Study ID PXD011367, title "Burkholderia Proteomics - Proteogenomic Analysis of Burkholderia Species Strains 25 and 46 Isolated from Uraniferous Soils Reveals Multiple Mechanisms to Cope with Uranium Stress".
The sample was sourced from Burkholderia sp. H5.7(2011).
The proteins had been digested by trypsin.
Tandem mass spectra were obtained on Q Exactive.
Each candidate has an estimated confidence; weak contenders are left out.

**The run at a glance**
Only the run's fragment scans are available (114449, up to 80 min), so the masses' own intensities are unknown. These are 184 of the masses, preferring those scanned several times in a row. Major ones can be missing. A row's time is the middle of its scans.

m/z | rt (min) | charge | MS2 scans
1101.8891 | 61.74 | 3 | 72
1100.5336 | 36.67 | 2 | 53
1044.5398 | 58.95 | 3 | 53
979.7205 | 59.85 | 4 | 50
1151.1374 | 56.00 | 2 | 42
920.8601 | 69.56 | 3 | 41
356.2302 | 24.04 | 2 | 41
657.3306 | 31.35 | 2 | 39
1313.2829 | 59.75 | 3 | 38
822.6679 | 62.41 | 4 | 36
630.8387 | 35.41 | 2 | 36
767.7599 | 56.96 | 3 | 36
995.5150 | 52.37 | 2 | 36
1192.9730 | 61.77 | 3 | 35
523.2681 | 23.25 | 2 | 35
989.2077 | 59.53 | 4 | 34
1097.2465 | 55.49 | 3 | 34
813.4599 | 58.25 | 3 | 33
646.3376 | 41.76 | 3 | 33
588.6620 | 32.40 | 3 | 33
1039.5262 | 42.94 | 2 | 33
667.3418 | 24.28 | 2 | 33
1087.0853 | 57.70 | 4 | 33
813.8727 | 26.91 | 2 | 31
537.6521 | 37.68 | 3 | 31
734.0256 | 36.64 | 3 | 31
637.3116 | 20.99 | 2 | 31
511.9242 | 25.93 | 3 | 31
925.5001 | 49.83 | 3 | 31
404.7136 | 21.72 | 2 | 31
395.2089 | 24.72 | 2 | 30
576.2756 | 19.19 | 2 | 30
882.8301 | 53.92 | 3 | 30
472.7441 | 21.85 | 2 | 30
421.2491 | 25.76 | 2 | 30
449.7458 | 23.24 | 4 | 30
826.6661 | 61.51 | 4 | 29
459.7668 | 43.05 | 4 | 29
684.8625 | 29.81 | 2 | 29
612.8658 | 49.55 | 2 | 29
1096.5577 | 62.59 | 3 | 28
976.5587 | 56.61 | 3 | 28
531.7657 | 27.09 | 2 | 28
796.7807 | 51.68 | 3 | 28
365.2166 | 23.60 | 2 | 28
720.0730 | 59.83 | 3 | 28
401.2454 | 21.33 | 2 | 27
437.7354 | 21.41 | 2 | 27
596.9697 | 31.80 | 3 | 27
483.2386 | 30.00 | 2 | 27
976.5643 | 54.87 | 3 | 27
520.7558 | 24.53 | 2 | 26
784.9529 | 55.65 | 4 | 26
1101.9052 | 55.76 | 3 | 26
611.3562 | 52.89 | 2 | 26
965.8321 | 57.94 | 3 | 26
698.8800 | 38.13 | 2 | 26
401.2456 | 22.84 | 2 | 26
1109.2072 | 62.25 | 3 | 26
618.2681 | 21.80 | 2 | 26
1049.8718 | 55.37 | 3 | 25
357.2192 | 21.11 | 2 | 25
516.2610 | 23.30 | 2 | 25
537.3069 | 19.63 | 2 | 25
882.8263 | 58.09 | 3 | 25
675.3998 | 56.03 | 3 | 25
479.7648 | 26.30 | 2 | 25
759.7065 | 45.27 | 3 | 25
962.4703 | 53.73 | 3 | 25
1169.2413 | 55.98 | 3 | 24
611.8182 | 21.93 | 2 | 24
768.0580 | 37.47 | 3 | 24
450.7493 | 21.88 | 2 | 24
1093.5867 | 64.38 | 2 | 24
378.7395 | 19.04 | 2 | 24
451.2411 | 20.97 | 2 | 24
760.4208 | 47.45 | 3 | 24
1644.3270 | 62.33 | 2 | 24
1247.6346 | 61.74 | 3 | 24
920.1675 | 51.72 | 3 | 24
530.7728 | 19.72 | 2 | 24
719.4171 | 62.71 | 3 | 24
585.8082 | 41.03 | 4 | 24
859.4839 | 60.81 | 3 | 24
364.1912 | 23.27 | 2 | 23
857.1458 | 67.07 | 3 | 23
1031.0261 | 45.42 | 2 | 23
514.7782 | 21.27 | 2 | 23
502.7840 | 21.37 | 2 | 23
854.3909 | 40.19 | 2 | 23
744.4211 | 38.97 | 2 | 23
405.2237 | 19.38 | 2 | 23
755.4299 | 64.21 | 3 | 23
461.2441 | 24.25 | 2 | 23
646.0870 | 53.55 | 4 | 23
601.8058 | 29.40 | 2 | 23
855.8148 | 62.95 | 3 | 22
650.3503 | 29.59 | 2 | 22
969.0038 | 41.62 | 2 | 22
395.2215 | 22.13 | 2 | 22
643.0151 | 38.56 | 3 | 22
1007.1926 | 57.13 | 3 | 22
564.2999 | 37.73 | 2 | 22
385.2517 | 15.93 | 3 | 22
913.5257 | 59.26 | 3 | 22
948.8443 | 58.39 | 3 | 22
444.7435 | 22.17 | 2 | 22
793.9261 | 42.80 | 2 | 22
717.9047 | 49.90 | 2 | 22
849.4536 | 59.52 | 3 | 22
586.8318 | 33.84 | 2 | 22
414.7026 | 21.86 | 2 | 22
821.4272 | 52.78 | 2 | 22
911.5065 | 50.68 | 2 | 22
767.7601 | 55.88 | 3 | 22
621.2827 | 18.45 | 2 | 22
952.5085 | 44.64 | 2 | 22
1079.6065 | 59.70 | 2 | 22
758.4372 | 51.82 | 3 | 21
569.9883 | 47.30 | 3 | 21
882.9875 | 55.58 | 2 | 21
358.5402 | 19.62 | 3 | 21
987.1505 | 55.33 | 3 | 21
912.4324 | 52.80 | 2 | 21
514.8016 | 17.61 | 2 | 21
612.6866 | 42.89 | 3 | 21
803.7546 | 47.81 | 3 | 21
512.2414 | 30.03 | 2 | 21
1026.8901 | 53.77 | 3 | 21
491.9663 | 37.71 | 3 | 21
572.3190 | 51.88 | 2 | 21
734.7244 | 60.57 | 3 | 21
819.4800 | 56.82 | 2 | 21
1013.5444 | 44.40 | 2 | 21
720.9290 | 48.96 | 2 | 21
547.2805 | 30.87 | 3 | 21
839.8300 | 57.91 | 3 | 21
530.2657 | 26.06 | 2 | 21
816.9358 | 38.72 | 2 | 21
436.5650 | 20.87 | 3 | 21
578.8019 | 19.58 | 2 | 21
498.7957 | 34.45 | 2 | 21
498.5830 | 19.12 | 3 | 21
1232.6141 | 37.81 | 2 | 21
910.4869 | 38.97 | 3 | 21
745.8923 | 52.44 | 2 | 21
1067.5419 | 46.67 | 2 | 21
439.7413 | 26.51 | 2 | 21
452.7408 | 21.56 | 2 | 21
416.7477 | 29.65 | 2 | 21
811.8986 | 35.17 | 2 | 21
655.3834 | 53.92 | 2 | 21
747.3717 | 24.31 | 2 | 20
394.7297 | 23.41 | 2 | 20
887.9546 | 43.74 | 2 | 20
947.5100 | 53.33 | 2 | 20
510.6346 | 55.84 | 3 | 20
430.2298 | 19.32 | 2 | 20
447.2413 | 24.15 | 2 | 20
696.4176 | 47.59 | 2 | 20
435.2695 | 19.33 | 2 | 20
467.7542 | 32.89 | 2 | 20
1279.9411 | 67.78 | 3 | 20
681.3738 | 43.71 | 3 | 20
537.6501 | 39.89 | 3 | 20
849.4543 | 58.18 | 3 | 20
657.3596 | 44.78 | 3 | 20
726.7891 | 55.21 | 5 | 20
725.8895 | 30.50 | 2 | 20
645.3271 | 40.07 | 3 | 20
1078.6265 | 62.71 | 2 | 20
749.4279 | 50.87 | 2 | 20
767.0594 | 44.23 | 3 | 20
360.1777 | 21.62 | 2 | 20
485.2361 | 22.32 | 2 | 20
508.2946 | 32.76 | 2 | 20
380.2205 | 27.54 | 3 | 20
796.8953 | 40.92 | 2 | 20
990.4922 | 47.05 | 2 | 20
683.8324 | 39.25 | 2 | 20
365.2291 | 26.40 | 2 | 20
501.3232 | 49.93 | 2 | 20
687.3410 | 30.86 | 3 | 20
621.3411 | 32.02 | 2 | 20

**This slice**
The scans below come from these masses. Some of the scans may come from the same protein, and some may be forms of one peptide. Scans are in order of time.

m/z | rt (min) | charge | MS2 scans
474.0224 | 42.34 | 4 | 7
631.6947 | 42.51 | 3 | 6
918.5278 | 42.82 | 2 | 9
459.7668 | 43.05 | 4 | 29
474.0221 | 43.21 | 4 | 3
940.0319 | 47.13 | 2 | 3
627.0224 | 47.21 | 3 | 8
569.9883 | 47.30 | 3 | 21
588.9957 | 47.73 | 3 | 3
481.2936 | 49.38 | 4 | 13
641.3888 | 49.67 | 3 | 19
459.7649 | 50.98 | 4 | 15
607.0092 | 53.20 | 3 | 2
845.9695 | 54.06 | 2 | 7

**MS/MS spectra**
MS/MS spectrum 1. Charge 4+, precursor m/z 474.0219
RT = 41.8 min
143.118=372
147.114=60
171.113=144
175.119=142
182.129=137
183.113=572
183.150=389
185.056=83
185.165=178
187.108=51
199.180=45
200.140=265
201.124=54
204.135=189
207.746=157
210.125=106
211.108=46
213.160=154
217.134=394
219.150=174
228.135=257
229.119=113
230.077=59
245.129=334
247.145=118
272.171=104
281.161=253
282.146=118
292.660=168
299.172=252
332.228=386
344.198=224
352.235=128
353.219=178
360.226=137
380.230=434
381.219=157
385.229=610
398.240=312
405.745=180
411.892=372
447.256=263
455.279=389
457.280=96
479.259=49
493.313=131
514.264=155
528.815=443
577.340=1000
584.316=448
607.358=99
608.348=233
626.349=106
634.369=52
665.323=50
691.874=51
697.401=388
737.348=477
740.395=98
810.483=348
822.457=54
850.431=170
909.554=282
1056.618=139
Sequence: QVAVLDNPFVLLHDKK(+57.02) (low, 50%) / QVAVLDNPFVLLHDK(+57.02)K (very low, 15%)
The doubt is over which residue is modified.
Protein: Chaperonin GroEL (groEL, Q9ZFE0, Burkholderia cepacia), if the peptide is right
Fragment ions, assuming the first: 143.12 = VA-CO internal | 171.11 = VA internal | 185.17 = VL-CO internal | 187.11 = y1-NH3 | 200.14 = a2 | 201.12 = LD-CO internal | 204.14 = y1 | 210.13 = b2-H2O | 211.11 = b2-NH3 | 213.16 = VL internal | 217.13 = PF-CO internal | 219.15 = FV-CO internal | 228.14 = b2 | 229.12 = LD internal | 230.08 = DN internal | 245.13 = PF internal | 247.15 = FV internal | 281.16 = b3-H2O | 282.15 = b3-NH3 | 292.66 = y4 2+ | 299.17 = b3 | 332.23 = y2 | 344.20 = PFV internal | 360.23 = FVL internal | 380.23 = b4-H2O | 385.23 = y9 3+ | 398.24 = b4 | 405.75 = y6 2+ | 447.26 = y3 | 455.28 = y7 2+ | 457.28 = PFVL internal | 479.26 = LLHD internal | 493.31 = b5-H2O | 528.82 = y8 2+ | 577.34 = y9 2+ | 584.32 = y4 | 626.35 = b6 | 634.37 = y10 2+ | 691.87 = y11 2+ | 697.40 = y5 | 740.40 = b7 | 810.48 = y6 | 909.55 = y7 | 1056.62 = y8

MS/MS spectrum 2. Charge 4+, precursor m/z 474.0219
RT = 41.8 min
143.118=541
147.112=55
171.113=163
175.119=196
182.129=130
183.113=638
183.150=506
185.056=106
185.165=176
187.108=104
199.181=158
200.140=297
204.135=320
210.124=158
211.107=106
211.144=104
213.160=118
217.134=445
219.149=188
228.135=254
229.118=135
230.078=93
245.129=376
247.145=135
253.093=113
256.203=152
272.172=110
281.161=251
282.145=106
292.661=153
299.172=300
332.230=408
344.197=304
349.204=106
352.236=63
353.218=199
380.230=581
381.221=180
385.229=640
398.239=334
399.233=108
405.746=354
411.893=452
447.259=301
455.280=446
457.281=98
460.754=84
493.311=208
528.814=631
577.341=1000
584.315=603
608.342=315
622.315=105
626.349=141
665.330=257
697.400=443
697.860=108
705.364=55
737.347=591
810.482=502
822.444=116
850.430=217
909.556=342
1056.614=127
Sequence: QVAVLDNPFVLLHDKK(+57.02) (low, 50%) / QVAVLDNPFVLLHDK(+57.02)K (very low, 20%)
The doubt is over which residue is modified.
Protein: Chaperonin GroEL (groEL, Q9ZFE0, Burkholderia cepacia), if the peptide is right
Fragment ions, assuming the first: 143.12 = VA-CO internal | 171.11 = VA internal | 185.17 = VL-CO internal | 187.11 = y1-NH3 | 200.14 = a2 | 204.14 = y1 | 210.12 = b2-H2O | 211.11 = b2-NH3 | 213.16 = VL internal | 217.13 = PF-CO internal | 219.15 = FV-CO internal | 228.14 = b2 | 229.12 = LD internal | 230.08 = DN internal | 245.13 = PF internal | 247.15 = FV internal | 253.09 = HD internal | 281.16 = b3-H2O | 282.15 = b3-NH3 | 292.66 = y4 2+ | 299.17 = b3 | 332.23 = y2 | 344.20 = PFV internal | 349.20 = y5 2+ | 380.23 = b4-H2O | 385.23 = y9 3+ | 398.24 = b4 | 405.75 = y6 2+ | 447.26 = y3 | 455.28 = y7 2+ | 457.28 = PFVL internal | 493.31 = b5-H2O | 528.81 = y8 2+ | 577.34 = y9 2+ | 584.32 = y4 | 608.34 = b6-H2O | 626.35 = b6 | 697.40 = y5 | 810.48 = y6 | 909.56 = y7 | 1056.61 = y8

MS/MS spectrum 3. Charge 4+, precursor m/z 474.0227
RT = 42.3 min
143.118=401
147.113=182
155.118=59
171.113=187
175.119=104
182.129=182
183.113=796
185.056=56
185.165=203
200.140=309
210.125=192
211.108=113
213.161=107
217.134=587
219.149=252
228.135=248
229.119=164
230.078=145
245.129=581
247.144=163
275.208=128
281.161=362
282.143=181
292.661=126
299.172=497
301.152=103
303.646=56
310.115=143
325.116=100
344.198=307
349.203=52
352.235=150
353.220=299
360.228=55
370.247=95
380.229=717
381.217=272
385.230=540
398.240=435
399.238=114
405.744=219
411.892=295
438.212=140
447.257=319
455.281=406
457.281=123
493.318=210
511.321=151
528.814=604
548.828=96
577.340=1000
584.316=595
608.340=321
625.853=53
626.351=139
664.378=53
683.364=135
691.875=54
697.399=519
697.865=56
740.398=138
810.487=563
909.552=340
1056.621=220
Sequence: QVAVLDNPFVLLHD(+57.02)KK (medium, 80%) / QVAVLDNPFVLLH(+57.02)DKK (very low, 10%)
The doubt is over which residue is modified.
Protein: Chaperonin GroEL (groEL, Q9ZFE0, Burkholderia cepacia)
Fragment ions, assuming the first: 143.12 = VA-CO internal | 147.11 = y1 | 171.11 = VA internal | 185.17 = VL-CO internal | 200.14 = a2 | 210.13 = b2-H2O | 211.11 = b2-NH3 | 213.16 = VL internal | 217.13 = PF-CO internal | 219.15 = FV-CO internal | 228.14 = b2 | 229.12 = LD internal | 230.08 = DN internal | 245.13 = PF internal | 247.14 = FV internal | 275.21 = y2 | 281.16 = b3-H2O | 282.14 = b3-NH3 | 292.66 = y4 2+ | 299.17 = b3 | 301.15 = D(+57.02)K internal | 310.12 = HD(+57.02) internal | 344.20 = PFV internal | 349.20 = y5 2+ | 360.23 = FVL internal | 370.25 = a4 | 380.23 = b4-H2O | 381.22 = b4-NH3 | 385.23 = y9 3+ | 398.24 = b4 | 405.74 = y6 2+ | 438.21 = HD(+57.02)K internal | 447.26 = y3 | 455.28 = y7 2+ | 457.28 = PFVL internal | 493.32 = b5-H2O | 511.32 = b5 | 528.81 = y8 2+ | 577.34 = y9 2+ | 584.32 = y4 | 608.34 = b6-H2O | 625.85 = y10-NH3 2+ | 626.35 = b6 | 683.36 = y11-NH3 2+ | 691.88 = y11 2+ | 697.40 = y5 | 740.40 = b7 | 810.49 = y6 | 909.55 = y7 | 1056.62 = y8

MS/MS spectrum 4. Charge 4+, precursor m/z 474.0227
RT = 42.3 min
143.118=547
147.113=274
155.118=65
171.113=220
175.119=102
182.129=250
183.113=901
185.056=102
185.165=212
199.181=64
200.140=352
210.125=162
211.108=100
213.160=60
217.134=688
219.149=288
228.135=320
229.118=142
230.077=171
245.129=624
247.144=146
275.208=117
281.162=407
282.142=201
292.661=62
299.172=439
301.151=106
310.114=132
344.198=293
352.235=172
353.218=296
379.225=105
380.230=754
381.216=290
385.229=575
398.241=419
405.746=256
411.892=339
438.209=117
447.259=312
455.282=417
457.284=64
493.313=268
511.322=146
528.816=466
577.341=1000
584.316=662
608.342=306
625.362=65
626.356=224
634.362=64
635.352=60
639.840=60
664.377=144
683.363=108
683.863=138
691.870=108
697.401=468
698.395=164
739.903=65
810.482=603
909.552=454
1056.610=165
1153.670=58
Sequence: QVAVLDNPFVLLHD(+57.02)KK (medium, 75%) / QVAVLDNPFVLLH(+57.02)DKK (very low, 10%)
The doubt is over which residue is modified.
Protein: Chaperonin GroEL (groEL, Q9ZFE0, Burkholderia cepacia)
Fragment ions, assuming the first: 143.12 = VA-CO internal | 147.11 = y1 | 171.11 = VA internal | 185.17 = VL-CO internal | 200.14 = a2 | 210.13 = b2-H2O | 211.11 = b2-NH3 | 213.16 = VL internal | 217.13 = PF-CO internal | 219.15 = FV-CO internal | 228.14 = b2 | 229.12 = LD internal | 230.08 = DN internal | 245.13 = PF internal | 247.14 = FV internal | 275.21 = y2 | 281.16 = b3-H2O | 282.14 = b3-NH3 | 292.66 = y4 2+ | 299.17 = b3 | 301.15 = D(+57.02)K internal | 310.11 = HD(+57.02) internal | 344.20 = PFV internal | 380.23 = b4-H2O | 381.22 = b4-NH3 | 385.23 = y9 3+ | 398.24 = b4 | 405.75 = y6 2+ | 438.21 = HD(+57.02)K internal | 447.26 = y3 | 455.28 = y7 2+ | 457.28 = PFVL internal | 493.31 = b5-H2O | 511.32 = b5 | 528.82 = y8 2+ | 577.34 = y9 2+ | 584.32 = y4 | 608.34 = b6-H2O | 625.36 = y10-H2O 2+ | 626.36 = b6 | 634.36 = y10 2+ | 683.36 = y11-NH3 2+ | 683.86 = y11-NH3 2+ M+1 | 691.87 = y11 2+ | 697.40 = y5 | 739.90 = y12-NH3 2+ | 810.48 = y6 | 909.55 = y7 | 1056.61 = y8 | 1153.67 = y9

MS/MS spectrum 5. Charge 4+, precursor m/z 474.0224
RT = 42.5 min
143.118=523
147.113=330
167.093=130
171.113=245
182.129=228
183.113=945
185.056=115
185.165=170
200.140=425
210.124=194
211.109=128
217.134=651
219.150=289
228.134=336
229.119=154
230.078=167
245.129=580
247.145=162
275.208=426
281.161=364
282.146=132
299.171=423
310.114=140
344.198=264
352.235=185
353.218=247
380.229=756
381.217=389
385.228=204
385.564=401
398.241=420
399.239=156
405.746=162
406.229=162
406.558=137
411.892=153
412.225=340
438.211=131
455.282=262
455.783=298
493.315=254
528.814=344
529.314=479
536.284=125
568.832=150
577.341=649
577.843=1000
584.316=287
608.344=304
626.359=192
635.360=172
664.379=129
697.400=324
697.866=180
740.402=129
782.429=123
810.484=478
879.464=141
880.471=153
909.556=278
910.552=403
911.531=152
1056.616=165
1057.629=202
Sequence: QVAVLDNPFVLLH(+57.02)DKK (low, 50%) / QVAVLDNPFVLLHD(+57.02)KK (very low, 25%)
The doubt is over which residue is modified.
Protein: Chaperonin GroEL (groEL, Q9ZFE0, Burkholderia cepacia), if the peptide is right
Fragment ions, assuming the first: 143.12 = VA-CO internal | 147.11 = y1 | 171.11 = VA internal | 200.14 = a2 | 210.12 = b2-H2O | 211.11 = b2-NH3 | 217.13 = PF-CO internal | 219.15 = FV-CO internal | 228.13 = b2 | 229.12 = LD internal | 230.08 = DN internal | 245.13 = PF internal | 247.15 = FV internal | 275.21 = y2 | 281.16 = b3-H2O | 282.15 = b3-NH3 | 299.17 = b3 | 310.11 = H(+57.02)D internal | 344.20 = PFV internal | 380.23 = b4-H2O | 381.22 = b4-NH3 | 385.23 = y9 3+ | 398.24 = b4 | 405.75 = y6 2+ | 438.21 = H(+57.02)DK internal | 455.28 = y7 2+ | 455.78 = y7 2+ M+1 | 493.32 = b5-H2O | 528.81 = y8 2+ | 536.28 = LLH(+57.02)D internal | 568.83 = y9-NH3 2+ | 577.34 = y9 2+ | 584.32 = y4 | 608.34 = b6-H2O | 697.40 = y5 | 810.48 = y6 | 909.56 = y7 | 1056.62 = y8 | 1057.63 = y8 M+1

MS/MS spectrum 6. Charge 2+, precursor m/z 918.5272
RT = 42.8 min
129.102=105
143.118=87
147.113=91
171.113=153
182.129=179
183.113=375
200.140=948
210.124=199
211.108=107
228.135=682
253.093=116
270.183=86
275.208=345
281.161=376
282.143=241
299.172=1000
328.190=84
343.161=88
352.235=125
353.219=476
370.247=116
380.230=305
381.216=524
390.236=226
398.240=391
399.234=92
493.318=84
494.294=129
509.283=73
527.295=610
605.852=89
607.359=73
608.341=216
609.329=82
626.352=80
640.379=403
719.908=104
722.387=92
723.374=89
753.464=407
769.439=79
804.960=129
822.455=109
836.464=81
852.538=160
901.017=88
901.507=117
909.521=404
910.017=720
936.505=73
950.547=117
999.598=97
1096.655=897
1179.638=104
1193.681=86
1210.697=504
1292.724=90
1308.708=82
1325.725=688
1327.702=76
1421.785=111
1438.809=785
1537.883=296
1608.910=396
Sequence: QVAVLDNPFVLLHDKK (high, 99%)
Protein: Chaperonin GroEL (groEL, Q9ZFE0, Burkholderia cepacia)
Fragment ions: 129.10 = y1-H2O | 143.12 = VA-CO internal | 147.11 = y1 | 171.11 = VA internal | 200.14 = a2 | 210.12 = b2-H2O | 211.11 = b2-NH3 | 228.14 = b2 | 253.09 = HD internal | 270.18 = VAV internal | 275.21 = y2 | 281.16 = b3-H2O | 282.14 = b3-NH3 | 299.17 = b3 | 328.19 = VLD internal | 343.16 = LDN internal | 370.25 = a4 | 380.23 = b4-H2O | 381.22 = b4-NH3 | 390.24 = y3 | 398.24 = b4 | 493.32 = b5-H2O | 494.29 = b5-NH3 | 509.28 = y4-H2O | 527.30 = y4 | 605.85 = y10 2+ | 608.34 = b6-H2O | 609.33 = b6-NH3 | 626.35 = b6 | 640.38 = y5 | 719.91 = y12 2+ | 722.39 = b7-H2O | 723.37 = b7-NH3 | 753.46 = y6 | 769.44 = y13 2+ | 804.96 = y14 2+ | 836.46 = b15-H2O 2+ | 852.54 = y7 | 909.52 = precursor-H2O 2+ | 910.02 = precursor-NH3 2+ | 999.60 = y8 | 1096.66 = y9 | 1179.64 = b11-NH3 | 1193.68 = y10-NH3 | 1210.70 = y10 | 1292.72 = b12-NH3 | 1308.71 = y11-NH3 | 1325.73 = y11 | 1421.79 = y12-NH3 | 1438.81 = y12 | 1537.88 = y13 | 1608.91 = y14

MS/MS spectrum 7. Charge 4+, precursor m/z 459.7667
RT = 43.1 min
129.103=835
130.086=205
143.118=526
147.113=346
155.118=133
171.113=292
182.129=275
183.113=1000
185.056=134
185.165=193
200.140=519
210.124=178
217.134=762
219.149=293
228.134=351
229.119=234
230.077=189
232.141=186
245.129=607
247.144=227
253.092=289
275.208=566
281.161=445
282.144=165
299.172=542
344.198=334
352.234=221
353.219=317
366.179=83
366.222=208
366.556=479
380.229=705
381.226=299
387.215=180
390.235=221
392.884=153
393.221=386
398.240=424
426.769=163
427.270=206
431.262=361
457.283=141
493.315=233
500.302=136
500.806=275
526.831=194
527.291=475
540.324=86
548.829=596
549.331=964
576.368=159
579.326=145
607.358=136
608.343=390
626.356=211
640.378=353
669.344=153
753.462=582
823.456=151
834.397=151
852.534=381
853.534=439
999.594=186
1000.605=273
Same neutral mass as scan 6, in a different charge state and at about the same time. The peaks in common include that scan's y1, y2, y3, y4, y5, y6, y7 and y8.
Sequence: QVAVLDNPFVLLHDKK (high, 99%)
Protein: Chaperonin GroEL (groEL, Q9ZFE0, Burkholderia cepacia)
Fragment ions: 129.10 = y1-H2O | 130.09 = y1-NH3 | 143.12 = VA-CO internal | 147.11 = y1 | 171.11 = VA internal | 200.14 = a2 | 210.12 = b2-H2O | 217.13 = PF-CO internal | 219.15 = FV-CO internal | 228.13 = b2 | 229.12 = LD internal | 230.08 = DN internal | 245.13 = PF internal | 247.14 = FV internal | 253.09 = HD internal | 275.21 = y2 | 281.16 = b3-H2O | 282.14 = b3-NH3 | 299.17 = b3 | 344.20 = PFV internal | 366.18 = LHD internal | 366.22 = y9 3+ | 380.23 = b4-H2O | 390.24 = y3 | 398.24 = b4 | 426.77 = y7 2+ | 457.28 = PFVL internal | 493.32 = b5-H2O | 500.30 = y8 2+ | 527.29 = y4 | 548.83 = y9 2+ | 608.34 = b6-H2O | 626.36 = b6 | 640.38 = y5 | 753.46 = y6 | 852.53 = y7 | 999.59 = y8

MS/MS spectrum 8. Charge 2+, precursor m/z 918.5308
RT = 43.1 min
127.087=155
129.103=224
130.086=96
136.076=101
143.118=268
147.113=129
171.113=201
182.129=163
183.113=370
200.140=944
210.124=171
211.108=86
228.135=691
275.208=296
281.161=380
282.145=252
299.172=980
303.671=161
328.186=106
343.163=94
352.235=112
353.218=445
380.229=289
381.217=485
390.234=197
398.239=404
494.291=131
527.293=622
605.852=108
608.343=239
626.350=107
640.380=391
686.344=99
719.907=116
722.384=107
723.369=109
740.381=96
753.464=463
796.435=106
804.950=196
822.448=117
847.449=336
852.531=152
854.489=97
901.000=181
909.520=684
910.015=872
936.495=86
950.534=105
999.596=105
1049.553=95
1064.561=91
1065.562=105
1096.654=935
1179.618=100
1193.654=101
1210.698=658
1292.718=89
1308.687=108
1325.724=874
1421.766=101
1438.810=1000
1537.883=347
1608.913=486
The same precursor as scan 6 and at about the same time. The peaks in common include that scan's y10, y10 2+, y11, y12, y12 2+, y13, y14 and y14 2+.
Sequence: QVAVLDNPFVLLHDKK (high, 99%)
Protein: Chaperonin GroEL (groEL, Q9ZFE0, Burkholderia cepacia)
Fragment ions: 129.10 = y1-H2O | 130.09 = y1-NH3 | 143.12 = VA-CO internal | 147.11 = y1 | 171.11 = VA internal | 200.14 = a2 | 210.12 = b2-H2O | 211.11 = b2-NH3 | 228.14 = b2 | 275.21 = y2 | 281.16 = b3-H2O | 282.15 = b3-NH3 | 299.17 = b3 | 328.19 = VLD internal | 343.16 = LDN internal | 380.23 = b4-H2O | 381.22 = b4-NH3 | 390.23 = y3 | 398.24 = b4 | 494.29 = b5-NH3 | 527.29 = y4 | 605.85 = y10 2+ | 608.34 = b6-H2O | 626.35 = b6 | 640.38 = y5 | 719.91 = y12 2+ | 722.38 = b7-H2O | 723.37 = b7-NH3 | 753.46 = y6 | 796.44 = y14-NH3 2+ | 804.95 = y14 2+ | 852.53 = y7 | 854.49 = y15 2+ | 909.52 = precursor-H2O 2+ | 910.02 = precursor-NH3 2+ | 999.60 = y8 | 1065.56 = b10-H2O | 1096.65 = y9 | 1193.65 = y10-NH3 | 1210.70 = y10 | 1292.72 = b12-NH3 | 1308.69 = y11-NH3 | 1325.72 = y11 | 1421.77 = y12-NH3 | 1438.81 = y12 | 1537.88 = y13 | 1608.91 = y14

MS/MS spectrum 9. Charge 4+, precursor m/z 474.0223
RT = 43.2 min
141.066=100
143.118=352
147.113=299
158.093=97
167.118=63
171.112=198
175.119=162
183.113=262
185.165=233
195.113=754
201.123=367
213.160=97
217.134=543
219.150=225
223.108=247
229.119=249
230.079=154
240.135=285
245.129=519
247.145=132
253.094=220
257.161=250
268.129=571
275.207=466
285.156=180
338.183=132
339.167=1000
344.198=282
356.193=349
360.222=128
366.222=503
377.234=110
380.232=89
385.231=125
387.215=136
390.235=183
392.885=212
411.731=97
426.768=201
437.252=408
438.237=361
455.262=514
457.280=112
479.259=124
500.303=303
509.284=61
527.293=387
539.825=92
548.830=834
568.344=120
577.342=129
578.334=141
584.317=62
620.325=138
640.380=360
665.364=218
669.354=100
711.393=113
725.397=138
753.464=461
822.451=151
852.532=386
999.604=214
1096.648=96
Sequence: (+57.02)-QVAVLDNPFVLLHDKK (very low, 30%)
Protein: Chaperonin GroEL (groEL, Q9ZFE0, Burkholderia cepacia), if the peptide is right
Fragment ions: 143.12 = VA-CO internal | 147.11 = y1 | 158.09 = a1 | 171.11 = VA internal | 185.17 = VL-CO internal | 201.12 = LD-CO internal | 213.16 = VL internal | 217.13 = PF-CO internal | 219.15 = FV-CO internal | 229.12 = LD internal | 230.08 = DN internal | 245.13 = PF internal | 247.15 = FV internal | 253.09 = HD internal | 257.16 = a2 | 268.13 = b2-NH3 | 275.21 = y2 | 285.16 = b2 | 338.18 = b3-H2O | 339.17 = b3-NH3 | 344.20 = PFV internal | 356.19 = b3 | 366.22 = y9 3+ | 377.23 = y6 2+ | 390.24 = y3 | 426.77 = y7 2+ | 437.25 = b4-H2O | 438.24 = b4-NH3 | 455.26 = b4 | 457.28 = PFVL internal | 479.26 = LLHD internal | 500.30 = y8 2+ | 509.28 = y4-H2O | 527.29 = y4 | 539.83 = y9-H2O 2+ | 548.83 = y9 2+ | 568.34 = b5 | 640.38 = y5 | 665.36 = b6-H2O | 711.39 = y12-NH3 2+ | 753.46 = y6 | 852.53 = y7 | 999.60 = y8 | 1096.65 = y9

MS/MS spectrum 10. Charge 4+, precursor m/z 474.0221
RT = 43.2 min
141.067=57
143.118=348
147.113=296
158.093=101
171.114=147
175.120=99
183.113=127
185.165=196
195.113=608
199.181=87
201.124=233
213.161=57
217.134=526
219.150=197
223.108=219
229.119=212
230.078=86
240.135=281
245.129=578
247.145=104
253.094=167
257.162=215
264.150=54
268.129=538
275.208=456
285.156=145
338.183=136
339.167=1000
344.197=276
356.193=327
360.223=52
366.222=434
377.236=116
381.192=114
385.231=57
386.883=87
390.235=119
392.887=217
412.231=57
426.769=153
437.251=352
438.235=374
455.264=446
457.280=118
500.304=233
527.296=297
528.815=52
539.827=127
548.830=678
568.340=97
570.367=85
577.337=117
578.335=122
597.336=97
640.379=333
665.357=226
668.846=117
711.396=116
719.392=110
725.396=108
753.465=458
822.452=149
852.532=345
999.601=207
Sequence: (+57.02)-QVAVLDNPFVLLHDKK (very low, 35%)
Protein: Chaperonin GroEL (groEL, Q9ZFE0, Burkholderia cepacia), if the peptide is right
Fragment ions: 143.12 = VA-CO internal | 147.11 = y1 | 158.09 = a1 | 171.11 = VA internal | 185.17 = VL-CO internal | 201.12 = LD-CO internal | 213.16 = VL internal | 217.13 = PF-CO internal | 219.15 = FV-CO internal | 229.12 = LD internal | 230.08 = DN internal | 245.13 = PF internal | 247.15 = FV internal | 253.09 = HD internal | 257.16 = a2 | 264.15 = y4 2+ | 268.13 = b2-NH3 | 275.21 = y2 | 285.16 = b2 | 338.18 = b3-H2O | 339.17 = b3-NH3 | 344.20 = PFV internal | 356.19 = b3 | 366.22 = y9 3+ | 377.24 = y6 2+ | 381.19 = HDK internal | 390.24 = y3 | 426.77 = y7 2+ | 437.25 = b4-H2O | 438.24 = b4-NH3 | 455.26 = b4 | 457.28 = PFVL internal | 500.30 = y8 2+ | 527.30 = y4 | 539.83 = y9-H2O 2+ | 548.83 = y9 2+ | 570.37 = PFVLL internal | 597.34 = y10-NH3 2+ | 640.38 = y5 | 665.36 = b6-H2O | 711.40 = y12-NH3 2+ | 753.47 = y6 | 852.53 = y7 | 999.60 = y8

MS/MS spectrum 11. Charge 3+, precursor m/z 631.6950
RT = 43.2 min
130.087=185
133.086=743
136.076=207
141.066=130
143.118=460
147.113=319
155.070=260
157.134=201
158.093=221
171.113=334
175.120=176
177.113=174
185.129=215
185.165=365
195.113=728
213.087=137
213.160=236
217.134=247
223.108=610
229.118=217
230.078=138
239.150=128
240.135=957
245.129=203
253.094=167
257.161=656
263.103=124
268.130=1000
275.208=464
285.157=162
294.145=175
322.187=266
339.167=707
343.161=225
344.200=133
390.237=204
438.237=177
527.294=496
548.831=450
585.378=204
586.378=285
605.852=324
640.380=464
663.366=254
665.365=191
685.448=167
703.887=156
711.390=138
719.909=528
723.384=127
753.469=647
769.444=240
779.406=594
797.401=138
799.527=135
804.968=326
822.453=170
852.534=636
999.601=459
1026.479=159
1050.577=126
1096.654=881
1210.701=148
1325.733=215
Sequence: no reliable match

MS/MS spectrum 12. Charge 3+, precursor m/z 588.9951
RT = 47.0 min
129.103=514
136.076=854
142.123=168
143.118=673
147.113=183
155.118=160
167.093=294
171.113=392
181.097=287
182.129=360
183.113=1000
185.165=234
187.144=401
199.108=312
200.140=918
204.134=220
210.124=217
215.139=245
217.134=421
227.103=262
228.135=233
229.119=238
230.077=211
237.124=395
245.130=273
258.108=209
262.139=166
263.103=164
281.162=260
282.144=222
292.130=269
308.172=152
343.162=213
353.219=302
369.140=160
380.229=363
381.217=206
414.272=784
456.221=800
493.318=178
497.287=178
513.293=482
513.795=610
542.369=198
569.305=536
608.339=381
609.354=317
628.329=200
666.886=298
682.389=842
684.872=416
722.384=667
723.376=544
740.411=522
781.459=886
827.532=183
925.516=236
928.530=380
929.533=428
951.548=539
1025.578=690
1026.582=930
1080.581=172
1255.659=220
Against scan 7, this peptide measures about 71.07 Da lighter. The peaks in common include scan 7's b2 and y1. Moved by the same mass: scan 7's y4 to 456.22 (y3 here), y5 to 569.31 (y4 here), y6 to 682.39 (y5 here), y7 to 781.46 (y6 here), y8 to 928.53 (y7 here).
Sequence: QVAVLDNPFVLLH(+57.02)DK (fairly high, 85%)
Protein: Chaperonin GroEL (groEL, Q9ZFE0, Burkholderia cepacia)
Fragment ions: 129.10 = y1-H2O | 147.11 = y1 | 200.14 = a2 | 210.12 = b2-H2O | 228.14 = b2 | 262.14 = y2 | 281.16 = b3-H2O | 282.14 = b3-NH3 | 343.16 = LDN internal | 380.23 = b4-H2O | 381.22 = b4-NH3 | 456.22 = y3 | 493.32 = b5-H2O | 513.29 = y8 2+ | 513.80 = y8 2+ M+1 | 569.31 = y4 | 608.34 = b6-H2O | 682.39 = y5 | 722.38 = b7-H2O | 781.46 = y6 | 928.53 = y7 | 929.53 = y7 M+1 | 1025.58 = y8

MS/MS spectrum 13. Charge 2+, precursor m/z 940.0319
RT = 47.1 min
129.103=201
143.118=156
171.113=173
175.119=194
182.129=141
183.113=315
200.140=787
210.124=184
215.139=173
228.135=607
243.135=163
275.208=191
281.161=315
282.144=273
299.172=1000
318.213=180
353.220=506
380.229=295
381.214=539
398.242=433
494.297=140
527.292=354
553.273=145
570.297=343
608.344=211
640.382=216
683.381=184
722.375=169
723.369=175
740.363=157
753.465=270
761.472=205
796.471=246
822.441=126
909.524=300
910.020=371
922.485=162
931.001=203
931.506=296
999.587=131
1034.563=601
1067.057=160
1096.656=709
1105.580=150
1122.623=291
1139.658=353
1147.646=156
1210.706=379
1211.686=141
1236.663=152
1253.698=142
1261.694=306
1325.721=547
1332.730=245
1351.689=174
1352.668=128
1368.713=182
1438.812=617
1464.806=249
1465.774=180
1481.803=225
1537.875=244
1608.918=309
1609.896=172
Relative to scan 8, the neutral mass is about 43.00 Da heavier. Recurring here: that scan's b2, b3 and b4. Shifted by that mass: that scan's y2 to 318.21, y4 to 570.30, y5 to 683.38, y6 to 796.47, y9 to 1139.66.
Sequence: QVAVLDNPFVLLHDK(+43.01)K (low, 55%)
Protein: Chaperonin GroEL (groEL, Q9ZFE0, Burkholderia cepacia), if the peptide is right
Fragment ions: 129.10 = y1-H2O | 143.12 = VA-CO internal | 171.11 = VA internal | 200.14 = a2 | 210.12 = b2-H2O | 228.14 = b2 | 281.16 = b3-H2O | 282.14 = b3-NH3 | 299.17 = b3 | 318.21 = y2 | 380.23 = b4-H2O | 381.21 = b4-NH3 | 398.24 = b4 | 494.30 = b5-NH3 | 553.27 = y4-NH3 | 570.30 = y4 | 608.34 = b6-H2O | 683.38 = y5 | 722.38 = b7-H2O | 723.37 = b7-NH3 | 796.47 = y6 | 931.51 = precursor-NH3 2+ | 1122.62 = y9-NH3 | 1139.66 = y9 | 1236.66 = y10-NH3 | 1253.70 = y10 | 1351.69 = y11-NH3 | 1368.71 = y11 | 1464.81 = y12-NH3 | 1481.80 = y12

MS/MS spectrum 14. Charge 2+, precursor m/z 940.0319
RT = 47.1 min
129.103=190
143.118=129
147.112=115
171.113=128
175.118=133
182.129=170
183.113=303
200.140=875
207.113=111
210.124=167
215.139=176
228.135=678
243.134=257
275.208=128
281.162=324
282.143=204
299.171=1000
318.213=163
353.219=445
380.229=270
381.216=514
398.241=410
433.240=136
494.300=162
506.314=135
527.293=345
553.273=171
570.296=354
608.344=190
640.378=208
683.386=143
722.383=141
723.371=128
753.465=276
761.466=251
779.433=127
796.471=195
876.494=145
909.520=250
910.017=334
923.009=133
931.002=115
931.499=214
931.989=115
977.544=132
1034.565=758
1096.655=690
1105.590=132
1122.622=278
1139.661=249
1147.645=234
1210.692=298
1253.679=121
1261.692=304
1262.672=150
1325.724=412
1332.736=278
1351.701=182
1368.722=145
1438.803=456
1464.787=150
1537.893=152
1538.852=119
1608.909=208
Against scan 8, this peptide measures about 43.00 Da heavier. Shared peaks include scan 8's b2, b3, b4 and y1. Moved by the same mass: that scan's y2 to 318.21, y3 to 433.24, y4 to 570.30, y5 to 683.39, y6 to 796.47.
Sequence: QVAVLDNPFVLLHDK(+43.01)K (fairly high, 85%)
Protein: Chaperonin GroEL (groEL, Q9ZFE0, Burkholderia cepacia)
Fragment ions: 129.10 = y1-H2O | 143.12 = VA-CO internal | 147.11 = y1 | 171.11 = VA internal | 200.14 = a2 | 210.12 = b2-H2O | 228.14 = b2 | 281.16 = b3-H2O | 282.14 = b3-NH3 | 299.17 = b3 | 318.21 = y2 | 380.23 = b4-H2O | 381.22 = b4-NH3 | 398.24 = b4 | 433.24 = y3 | 494.30 = b5-NH3 | 553.27 = y4-NH3 | 570.30 = y4 | 608.34 = b6-H2O | 683.39 = y5 | 722.38 = b7-H2O | 723.37 = b7-NH3 | 779.43 = y6-NH3 | 796.47 = y6 | 931.00 = precursor-H2O 2+ | 931.50 = precursor-NH3 2+ | 1122.62 = y9-NH3 | 1139.66 = y9 | 1253.68 = y10 | 1351.70 = y11-NH3 | 1368.72 = y11 | 1464.79 = y12-NH3

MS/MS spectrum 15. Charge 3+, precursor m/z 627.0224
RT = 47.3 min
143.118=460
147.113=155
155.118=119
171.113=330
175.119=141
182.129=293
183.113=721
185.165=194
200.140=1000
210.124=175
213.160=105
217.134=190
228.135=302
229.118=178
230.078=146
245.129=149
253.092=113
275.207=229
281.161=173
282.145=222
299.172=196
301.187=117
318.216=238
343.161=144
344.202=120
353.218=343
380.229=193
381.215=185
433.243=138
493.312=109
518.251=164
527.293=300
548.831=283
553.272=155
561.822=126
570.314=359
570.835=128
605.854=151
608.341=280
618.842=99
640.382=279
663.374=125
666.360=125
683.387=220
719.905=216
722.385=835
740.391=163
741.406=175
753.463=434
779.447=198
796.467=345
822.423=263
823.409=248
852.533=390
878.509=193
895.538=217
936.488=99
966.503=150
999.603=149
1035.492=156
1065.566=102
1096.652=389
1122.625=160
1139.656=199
The same neutral mass and time as scan 14, whose b2, b3, y2, y3, y5, y6 and y9 are here too. So this is probably the same peptide, although on its own this scan gives no match.
Sequence: unassigned

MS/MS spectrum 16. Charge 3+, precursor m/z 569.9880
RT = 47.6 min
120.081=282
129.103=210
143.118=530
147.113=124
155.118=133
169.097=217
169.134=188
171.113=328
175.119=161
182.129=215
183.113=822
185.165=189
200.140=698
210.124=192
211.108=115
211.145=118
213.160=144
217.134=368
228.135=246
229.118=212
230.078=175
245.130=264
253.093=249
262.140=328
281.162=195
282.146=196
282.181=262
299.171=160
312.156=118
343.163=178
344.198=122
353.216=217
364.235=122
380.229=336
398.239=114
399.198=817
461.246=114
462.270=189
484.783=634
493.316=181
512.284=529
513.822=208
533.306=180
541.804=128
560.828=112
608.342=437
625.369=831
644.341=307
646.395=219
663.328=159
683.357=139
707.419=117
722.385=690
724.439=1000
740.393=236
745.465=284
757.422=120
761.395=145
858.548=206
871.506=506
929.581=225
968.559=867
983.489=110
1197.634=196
Compared with scan 12, this peptide measures about 57.02 Da lighter. Recurring here: scan 12's b2, y1 and y2. Moved by the same mass: scan 12's y3 to 399.20, y4 to 512.28, y5 to 625.37, y6 to 724.44, y7 to 871.51.
Sequence: QVAVLDNPFVLLHDK (high, 99%)
Protein: Chaperonin GroEL (groEL, Q9ZFE0, Burkholderia cepacia)
Fragment ions: 120.08 = imm(F) | 129.10 = y1-H2O | 143.12 = VA-CO internal | 147.11 = y1 | 171.11 = VA internal | 185.17 = VL-CO internal | 200.14 = a2 | 210.12 = b2-H2O | 211.11 = b2-NH3 | 213.16 = VL internal | 217.13 = PF-CO internal | 228.14 = b2 | 229.12 = LD internal | 230.08 = DN internal | 245.13 = PF internal | 253.09 = HD internal | 262.14 = y2 | 281.16 = b3-H2O | 282.15 = b3-NH3 | 299.17 = b3 | 343.16 = LDN internal | 344.20 = PFV internal | 364.24 = LLH internal | 380.23 = b4-H2O | 398.24 = b4 | 399.20 = y3 | 484.78 = y8 2+ | 493.32 = b5-H2O | 512.28 = y4 | 541.80 = y9 2+ | 608.34 = b6-H2O | 625.37 = y5 | 707.42 = y6-NH3 | 722.39 = b7-H2O | 724.44 = y6 | 740.39 = b7 | 871.51 = y7 | 968.56 = y8 | 1197.63 = y10
Looks chimeric with: IPALVIAPFAK, charge 2, m/z 570.36; its peaks: 211.15 = b2 | 282.18 = b3 | 462.27 = y4 | 533.31 = y5 | 646.40 = y6 | 745.47 = y7 | 858.55 = y8 | 929.58 = y9

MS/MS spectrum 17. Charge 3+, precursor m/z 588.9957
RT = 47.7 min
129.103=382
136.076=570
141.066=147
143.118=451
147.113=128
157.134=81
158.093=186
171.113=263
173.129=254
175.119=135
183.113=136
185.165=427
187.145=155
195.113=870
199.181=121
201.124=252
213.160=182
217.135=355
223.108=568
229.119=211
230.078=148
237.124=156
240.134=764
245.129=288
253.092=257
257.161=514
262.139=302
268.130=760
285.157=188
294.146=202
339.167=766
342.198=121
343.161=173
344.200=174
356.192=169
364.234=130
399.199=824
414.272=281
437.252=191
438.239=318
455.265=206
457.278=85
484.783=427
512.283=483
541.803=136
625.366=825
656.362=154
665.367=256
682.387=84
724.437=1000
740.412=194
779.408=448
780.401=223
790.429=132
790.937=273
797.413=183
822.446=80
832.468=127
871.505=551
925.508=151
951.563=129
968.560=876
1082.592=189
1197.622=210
Sequence: (+57.02)-QVAVLDNPFVLLHDK (very low, 35%)
Protein: Chaperonin GroEL (groEL, Q9ZFE0, Burkholderia cepacia), if the peptide is right
Fragment ions: 129.10 = y1-H2O | 143.12 = VA-CO internal | 147.11 = y1 | 158.09 = a1 | 171.11 = VA internal | 185.17 = VL-CO internal | 201.12 = LD-CO internal | 213.16 = VL internal | 217.14 = PF-CO internal | 229.12 = LD internal | 230.08 = DN internal | 245.13 = PF internal | 253.09 = HD internal | 257.16 = a2 | 262.14 = y2 | 268.13 = b2-NH3 | 285.16 = b2 | 339.17 = b3-NH3 | 343.16 = LDN internal | 356.19 = b3 | 364.23 = LLH internal | 399.20 = y3 | 437.25 = b4-H2O | 438.24 = b4-NH3 | 455.27 = b4 | 457.28 = PFVL internal | 484.78 = y8 2+ | 512.28 = y4 | 541.80 = y9 2+ | 625.37 = y5 | 665.37 = b6-H2O | 724.44 = y6 | 779.41 = b7-H2O | 797.41 = b7 | 871.51 = y7 | 968.56 = y8 | 1082.59 = y9 | 1197.62 = y10

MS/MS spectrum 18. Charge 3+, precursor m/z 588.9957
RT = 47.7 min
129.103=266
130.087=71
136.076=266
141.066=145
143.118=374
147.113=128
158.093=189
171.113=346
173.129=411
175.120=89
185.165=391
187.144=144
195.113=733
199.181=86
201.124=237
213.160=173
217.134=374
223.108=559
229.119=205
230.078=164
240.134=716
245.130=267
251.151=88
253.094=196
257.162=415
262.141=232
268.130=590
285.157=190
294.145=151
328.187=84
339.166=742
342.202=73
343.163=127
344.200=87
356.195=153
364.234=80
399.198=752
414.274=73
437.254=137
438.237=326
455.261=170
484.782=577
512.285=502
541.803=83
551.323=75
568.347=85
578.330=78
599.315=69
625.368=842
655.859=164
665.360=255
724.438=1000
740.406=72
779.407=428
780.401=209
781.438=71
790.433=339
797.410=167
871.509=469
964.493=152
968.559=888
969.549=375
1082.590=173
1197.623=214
Sequence: (+57.02)-QVAVLDNPFVLLHDK (very low, 25%)
Protein: Chaperonin GroEL (groEL, Q9ZFE0, Burkholderia cepacia), if the peptide is right
Fragment ions: 129.10 = y1-H2O | 130.09 = y1-NH3 | 143.12 = VA-CO internal | 147.11 = y1 | 158.09 = a1 | 171.11 = VA internal | 185.17 = VL-CO internal | 201.12 = LD-CO internal | 213.16 = VL internal | 217.13 = PF-CO internal | 229.12 = LD internal | 230.08 = DN internal | 245.13 = PF internal | 251.15 = LH internal | 253.09 = HD internal | 257.16 = a2 | 262.14 = y2 | 268.13 = b2-NH3 | 285.16 = b2 | 328.19 = VLD internal | 339.17 = b3-NH3 | 343.16 = LDN internal | 344.20 = PFV internal | 356.20 = b3 | 364.23 = LLH internal | 399.20 = y3 | 437.25 = b4-H2O | 438.24 = b4-NH3 | 455.26 = b4 | 484.78 = y8 2+ | 512.29 = y4 | 541.80 = y9 2+ | 551.32 = b5-NH3 | 568.35 = b5 | 599.32 = y10 2+ | 625.37 = y5 | 655.86 = y11 2+ | 665.36 = b6-H2O | 724.44 = y6 | 779.41 = b7-H2O | 780.40 = b7-NH3 | 781.44 = y14-H2O 2+ | 790.43 = y14 2+ | 797.41 = b7 | 871.51 = y7 | 968.56 = y8 | 1082.59 = y9 | 1197.62 = y10

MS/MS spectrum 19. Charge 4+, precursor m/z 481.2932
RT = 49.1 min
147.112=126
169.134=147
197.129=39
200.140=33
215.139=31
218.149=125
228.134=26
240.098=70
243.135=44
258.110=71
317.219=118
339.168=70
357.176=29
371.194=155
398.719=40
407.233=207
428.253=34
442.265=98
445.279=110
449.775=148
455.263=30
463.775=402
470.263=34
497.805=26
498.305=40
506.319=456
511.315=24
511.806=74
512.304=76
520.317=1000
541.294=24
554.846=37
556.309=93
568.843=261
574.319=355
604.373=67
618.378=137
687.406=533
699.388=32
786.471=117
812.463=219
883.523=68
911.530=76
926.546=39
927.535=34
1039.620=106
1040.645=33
Sequence: KVSNIRDLLPVLEQVAK (high, 99%)
Protein: Chaperonin GroEL (groEL, Q9ZFE0, Burkholderia cepacia)
Fragment ions: 147.11 = y1 | 169.13 = PV-CO internal | 197.13 = PV internal | 200.14 = y2-H2O | 215.14 = LE-CO internal | 218.15 = y2 | 228.13 = NI internal | 240.10 = EQ-H2O internal | 243.14 = LE internal | 258.11 = EQ internal | 317.22 = y3 | 339.17 = EQV-H2O internal | 357.18 = EQV internal | 371.19 = LEQ internal | 398.72 = b7-NH3 2+ | 407.23 = b7 2+ | 428.25 = y4-NH3 | 442.27 = y8 2+ | 445.28 = y4 | 455.26 = b8-NH3 2+ | 463.78 = b8 2+ | 470.26 = VLEQ internal | 498.31 = IRDL internal | 511.32 = b9-H2O 2+ | 511.81 = b9-NH3 2+ | 512.30 = b9-NH3 2+ M+1 | 520.32 = b9 2+ | 556.31 = y5-H2O | 568.84 = b10 2+ | 574.32 = y5 | 618.38 = b11 2+ | 687.41 = y6 | 786.47 = y7 | 883.52 = y8 | 926.55 = b8 | 1039.62 = b9

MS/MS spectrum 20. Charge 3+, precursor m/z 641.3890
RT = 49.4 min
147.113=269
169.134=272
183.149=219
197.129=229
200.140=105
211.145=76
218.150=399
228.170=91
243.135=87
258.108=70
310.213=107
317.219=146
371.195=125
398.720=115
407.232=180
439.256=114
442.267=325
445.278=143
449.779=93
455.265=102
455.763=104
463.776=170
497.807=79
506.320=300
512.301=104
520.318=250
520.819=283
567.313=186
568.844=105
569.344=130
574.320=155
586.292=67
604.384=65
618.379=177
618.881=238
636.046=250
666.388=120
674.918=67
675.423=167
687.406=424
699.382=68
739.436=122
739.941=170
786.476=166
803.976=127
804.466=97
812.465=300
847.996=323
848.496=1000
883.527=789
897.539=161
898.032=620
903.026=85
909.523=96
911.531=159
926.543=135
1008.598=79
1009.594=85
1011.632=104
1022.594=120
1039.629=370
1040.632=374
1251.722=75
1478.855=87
Same neutral mass as scan 19, at another charge and at about the same time. The peaks in common include that scan's y2, y3, y4, y5, y6, y7, y8 and y8 2+.
Sequence: KVSNIRDLLPVLEQVAK (high, 99%)
Protein: Chaperonin GroEL (groEL, Q9ZFE0, Burkholderia cepacia)
Fragment ions: 147.11 = y1 | 169.13 = PV-CO internal | 197.13 = PV internal | 200.14 = y2-H2O | 211.15 = b2-NH3 | 218.15 = y2 | 228.17 = b2 | 243.14 = LE internal | 258.11 = EQ internal | 310.21 = LPV internal | 317.22 = y3 | 371.20 = LEQ internal | 398.72 = b7-NH3 2+ | 407.23 = b7 2+ | 439.26 = DLLP internal | 442.27 = y8 2+ | 445.28 = y4 | 455.27 = b8-NH3 2+ | 455.76 = b8-NH3 2+ M+1 | 463.78 = b8 2+ | 520.32 = b9 2+ | 520.82 = b9 2+ M+1 | 567.31 = PVLEQ internal | 568.84 = b10 2+ | 569.34 = b10 2+ M+1 | 574.32 = y5 | 618.38 = b11 2+ | 618.88 = b11 2+ M+1 | 666.39 = PVLEQV internal | 674.92 = b12 2+ | 687.41 = y6 | 739.44 = b13 2+ | 739.94 = b13 2+ M+1 | 786.48 = y7 | 848.00 = y15 2+ | 883.53 = y8 | 909.52 = b8-NH3 | 926.54 = b8 | 1011.63 = a9 | 1022.59 = b9-NH3 | 1039.63 = b9 | 1040.63 = b9 M+1

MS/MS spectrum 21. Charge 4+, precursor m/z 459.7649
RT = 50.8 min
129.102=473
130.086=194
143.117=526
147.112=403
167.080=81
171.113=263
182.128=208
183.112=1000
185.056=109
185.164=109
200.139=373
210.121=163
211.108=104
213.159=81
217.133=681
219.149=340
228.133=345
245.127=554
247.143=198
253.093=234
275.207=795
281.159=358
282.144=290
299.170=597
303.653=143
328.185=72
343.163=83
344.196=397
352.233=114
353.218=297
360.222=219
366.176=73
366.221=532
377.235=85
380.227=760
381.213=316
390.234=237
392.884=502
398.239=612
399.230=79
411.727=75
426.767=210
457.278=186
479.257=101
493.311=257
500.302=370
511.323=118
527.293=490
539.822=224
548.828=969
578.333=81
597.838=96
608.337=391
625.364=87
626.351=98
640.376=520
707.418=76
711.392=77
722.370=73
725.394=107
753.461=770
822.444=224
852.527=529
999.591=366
Same precursor as scan 7, but 8 min later. Shared peaks include scan 7's y5, y6, y7, y7 2+, y8, y8 2+, y9 2+ and y9 3+.
Sequence: QVAVLDNPFVLLHDKK (high, 99%)
Protein: Chaperonin GroEL (groEL, Q9ZFE0, Burkholderia cepacia)
Fragment ions: 129.10 = y1-H2O | 130.09 = y1-NH3 | 143.12 = VA-CO internal | 147.11 = y1 | 171.11 = VA internal | 185.16 = VL-CO internal | 200.14 = a2 | 210.12 = b2-H2O | 211.11 = b2-NH3 | 213.16 = VL internal | 217.13 = PF-CO internal | 219.15 = FV-CO internal | 228.13 = b2 | 245.13 = PF internal | 247.14 = FV internal | 253.09 = HD internal | 275.21 = y2 | 281.16 = b3-H2O | 282.14 = b3-NH3 | 299.17 = b3 | 328.19 = VLD internal | 343.16 = LDN internal | 344.20 = PFV internal | 366.18 = LHD internal | 366.22 = y9 3+ | 377.24 = y6 2+ | 380.23 = b4-H2O | 381.21 = b4-NH3 | 390.23 = y3 | 398.24 = b4 | 426.77 = y7 2+ | 457.28 = PFVL internal | 479.26 = LLHD internal | 493.31 = b5-H2O | 500.30 = y8 2+ | 511.32 = b5 | 527.29 = y4 | 539.82 = y9-H2O 2+ | 548.83 = y9 2+ | 608.34 = b6-H2O | 626.35 = b6 | 640.38 = y5 | 707.42 = PFVLLH internal | 711.39 = y12-NH3 2+ | 753.46 = y6 | 852.53 = y7 | 999.59 = y8

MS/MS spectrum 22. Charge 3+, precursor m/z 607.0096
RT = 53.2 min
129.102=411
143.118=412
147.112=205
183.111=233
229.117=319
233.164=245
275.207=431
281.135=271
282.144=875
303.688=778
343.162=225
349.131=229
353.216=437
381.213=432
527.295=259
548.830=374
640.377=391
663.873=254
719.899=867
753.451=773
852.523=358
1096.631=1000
Against scan 21, this peptide measures about 17.02 Da lighter. Shared peaks include scan 21's y1, y2, y4, y5, y6, y7 and y9 2+. Moved by the same mass: that scan's b3 to 282.14, b4 to 381.21.
Sequence: (-17.03)-QVAVLDNPFVLLHDKK (high, 99%)
Protein: Chaperonin GroEL (groEL, Q9ZFE0, Burkholderia cepacia)
Fragment ions: 129.10 = y1-H2O | 147.11 = y1 | 183.11 = a2 | 229.12 = LD internal | 275.21 = y2 | 282.14 = b3 | 343.16 = LDN internal | 353.22 = a4 | 381.21 = b4 | 527.30 = y4 | 548.83 = y9 2+ | 640.38 = y5 | 719.90 = y12 2+ | 753.45 = y6 | 852.52 = y7 | 1096.63 = y9

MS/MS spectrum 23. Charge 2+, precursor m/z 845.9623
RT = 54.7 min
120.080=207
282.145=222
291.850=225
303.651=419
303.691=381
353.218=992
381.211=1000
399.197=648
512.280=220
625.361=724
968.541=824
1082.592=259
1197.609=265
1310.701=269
Compared with scan 16, the neutral mass is about 17.03 Da lighter. Recurring here: that scan's y3, y4, y5, y8 and y10. Moved by the same mass: that scan's b3 to 282.15, b4 to 381.21.
Sequence: (-17.03)-QVAVLDNPFVLLHDK (high, 99%)
Protein: Chaperonin GroEL (groEL, Q9ZFE0, Burkholderia cepacia)
Fragment ions: 120.08 = imm(F) | 282.15 = b3 | 353.22 = a4 | 381.21 = b4 | 399.20 = y3 | 512.28 = y4 | 625.36 = y5 | 968.54 = y8 | 1082.59 = y9 | 1197.61 = y10 | 1310.70 = y11

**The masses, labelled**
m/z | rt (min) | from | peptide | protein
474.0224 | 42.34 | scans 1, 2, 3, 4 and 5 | QVAVLDNPFVLLHD(+57.02)KK (site uncertain) | groEL
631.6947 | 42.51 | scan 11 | unknown | -
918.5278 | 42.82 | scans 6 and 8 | QVAVLDNPFVLLHDKK | groEL
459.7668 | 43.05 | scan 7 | QVAVLDNPFVLLHDKK | groEL
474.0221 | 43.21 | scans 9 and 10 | (+57.02)-QVAVLDNPFVLLHDKK (only a guess) | groEL, if the peptide is right
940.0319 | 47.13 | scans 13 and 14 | QVAVLDNPFVLLHDK(+43.01)K | groEL
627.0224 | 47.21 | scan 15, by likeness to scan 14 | QVAVLDNPFVLLHDK(+43.01)K | groEL
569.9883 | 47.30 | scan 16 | QVAVLDNPFVLLHDK | groEL
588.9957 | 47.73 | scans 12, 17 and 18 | QVAVLDNPFVLLH(+57.02)DK | groEL
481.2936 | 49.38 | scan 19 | KVSNIRDLLPVLEQVAK | groEL
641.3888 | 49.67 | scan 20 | KVSNIRDLLPVLEQVAK | groEL
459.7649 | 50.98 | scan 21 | QVAVLDNPFVLLHDKK | groEL
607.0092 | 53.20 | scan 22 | (-17.03)-QVAVLDNPFVLLHDKK | groEL
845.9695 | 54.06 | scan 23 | (-17.03)-QVAVLDNPFVLLHDK | groEL

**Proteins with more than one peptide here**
- Scans 3, 4, 6, 7, 8, 12, 14, 16, 19, 20, 21, 22 and 23: 3 peptides of Chaperonin GroEL (groEL, Q9ZFE0, Burkholderia cepacia). These scans cover residues 211-242 of its 546 residues. Scans 1, 2, 5, 9, 10, 13, 17 and 18 may belong here too.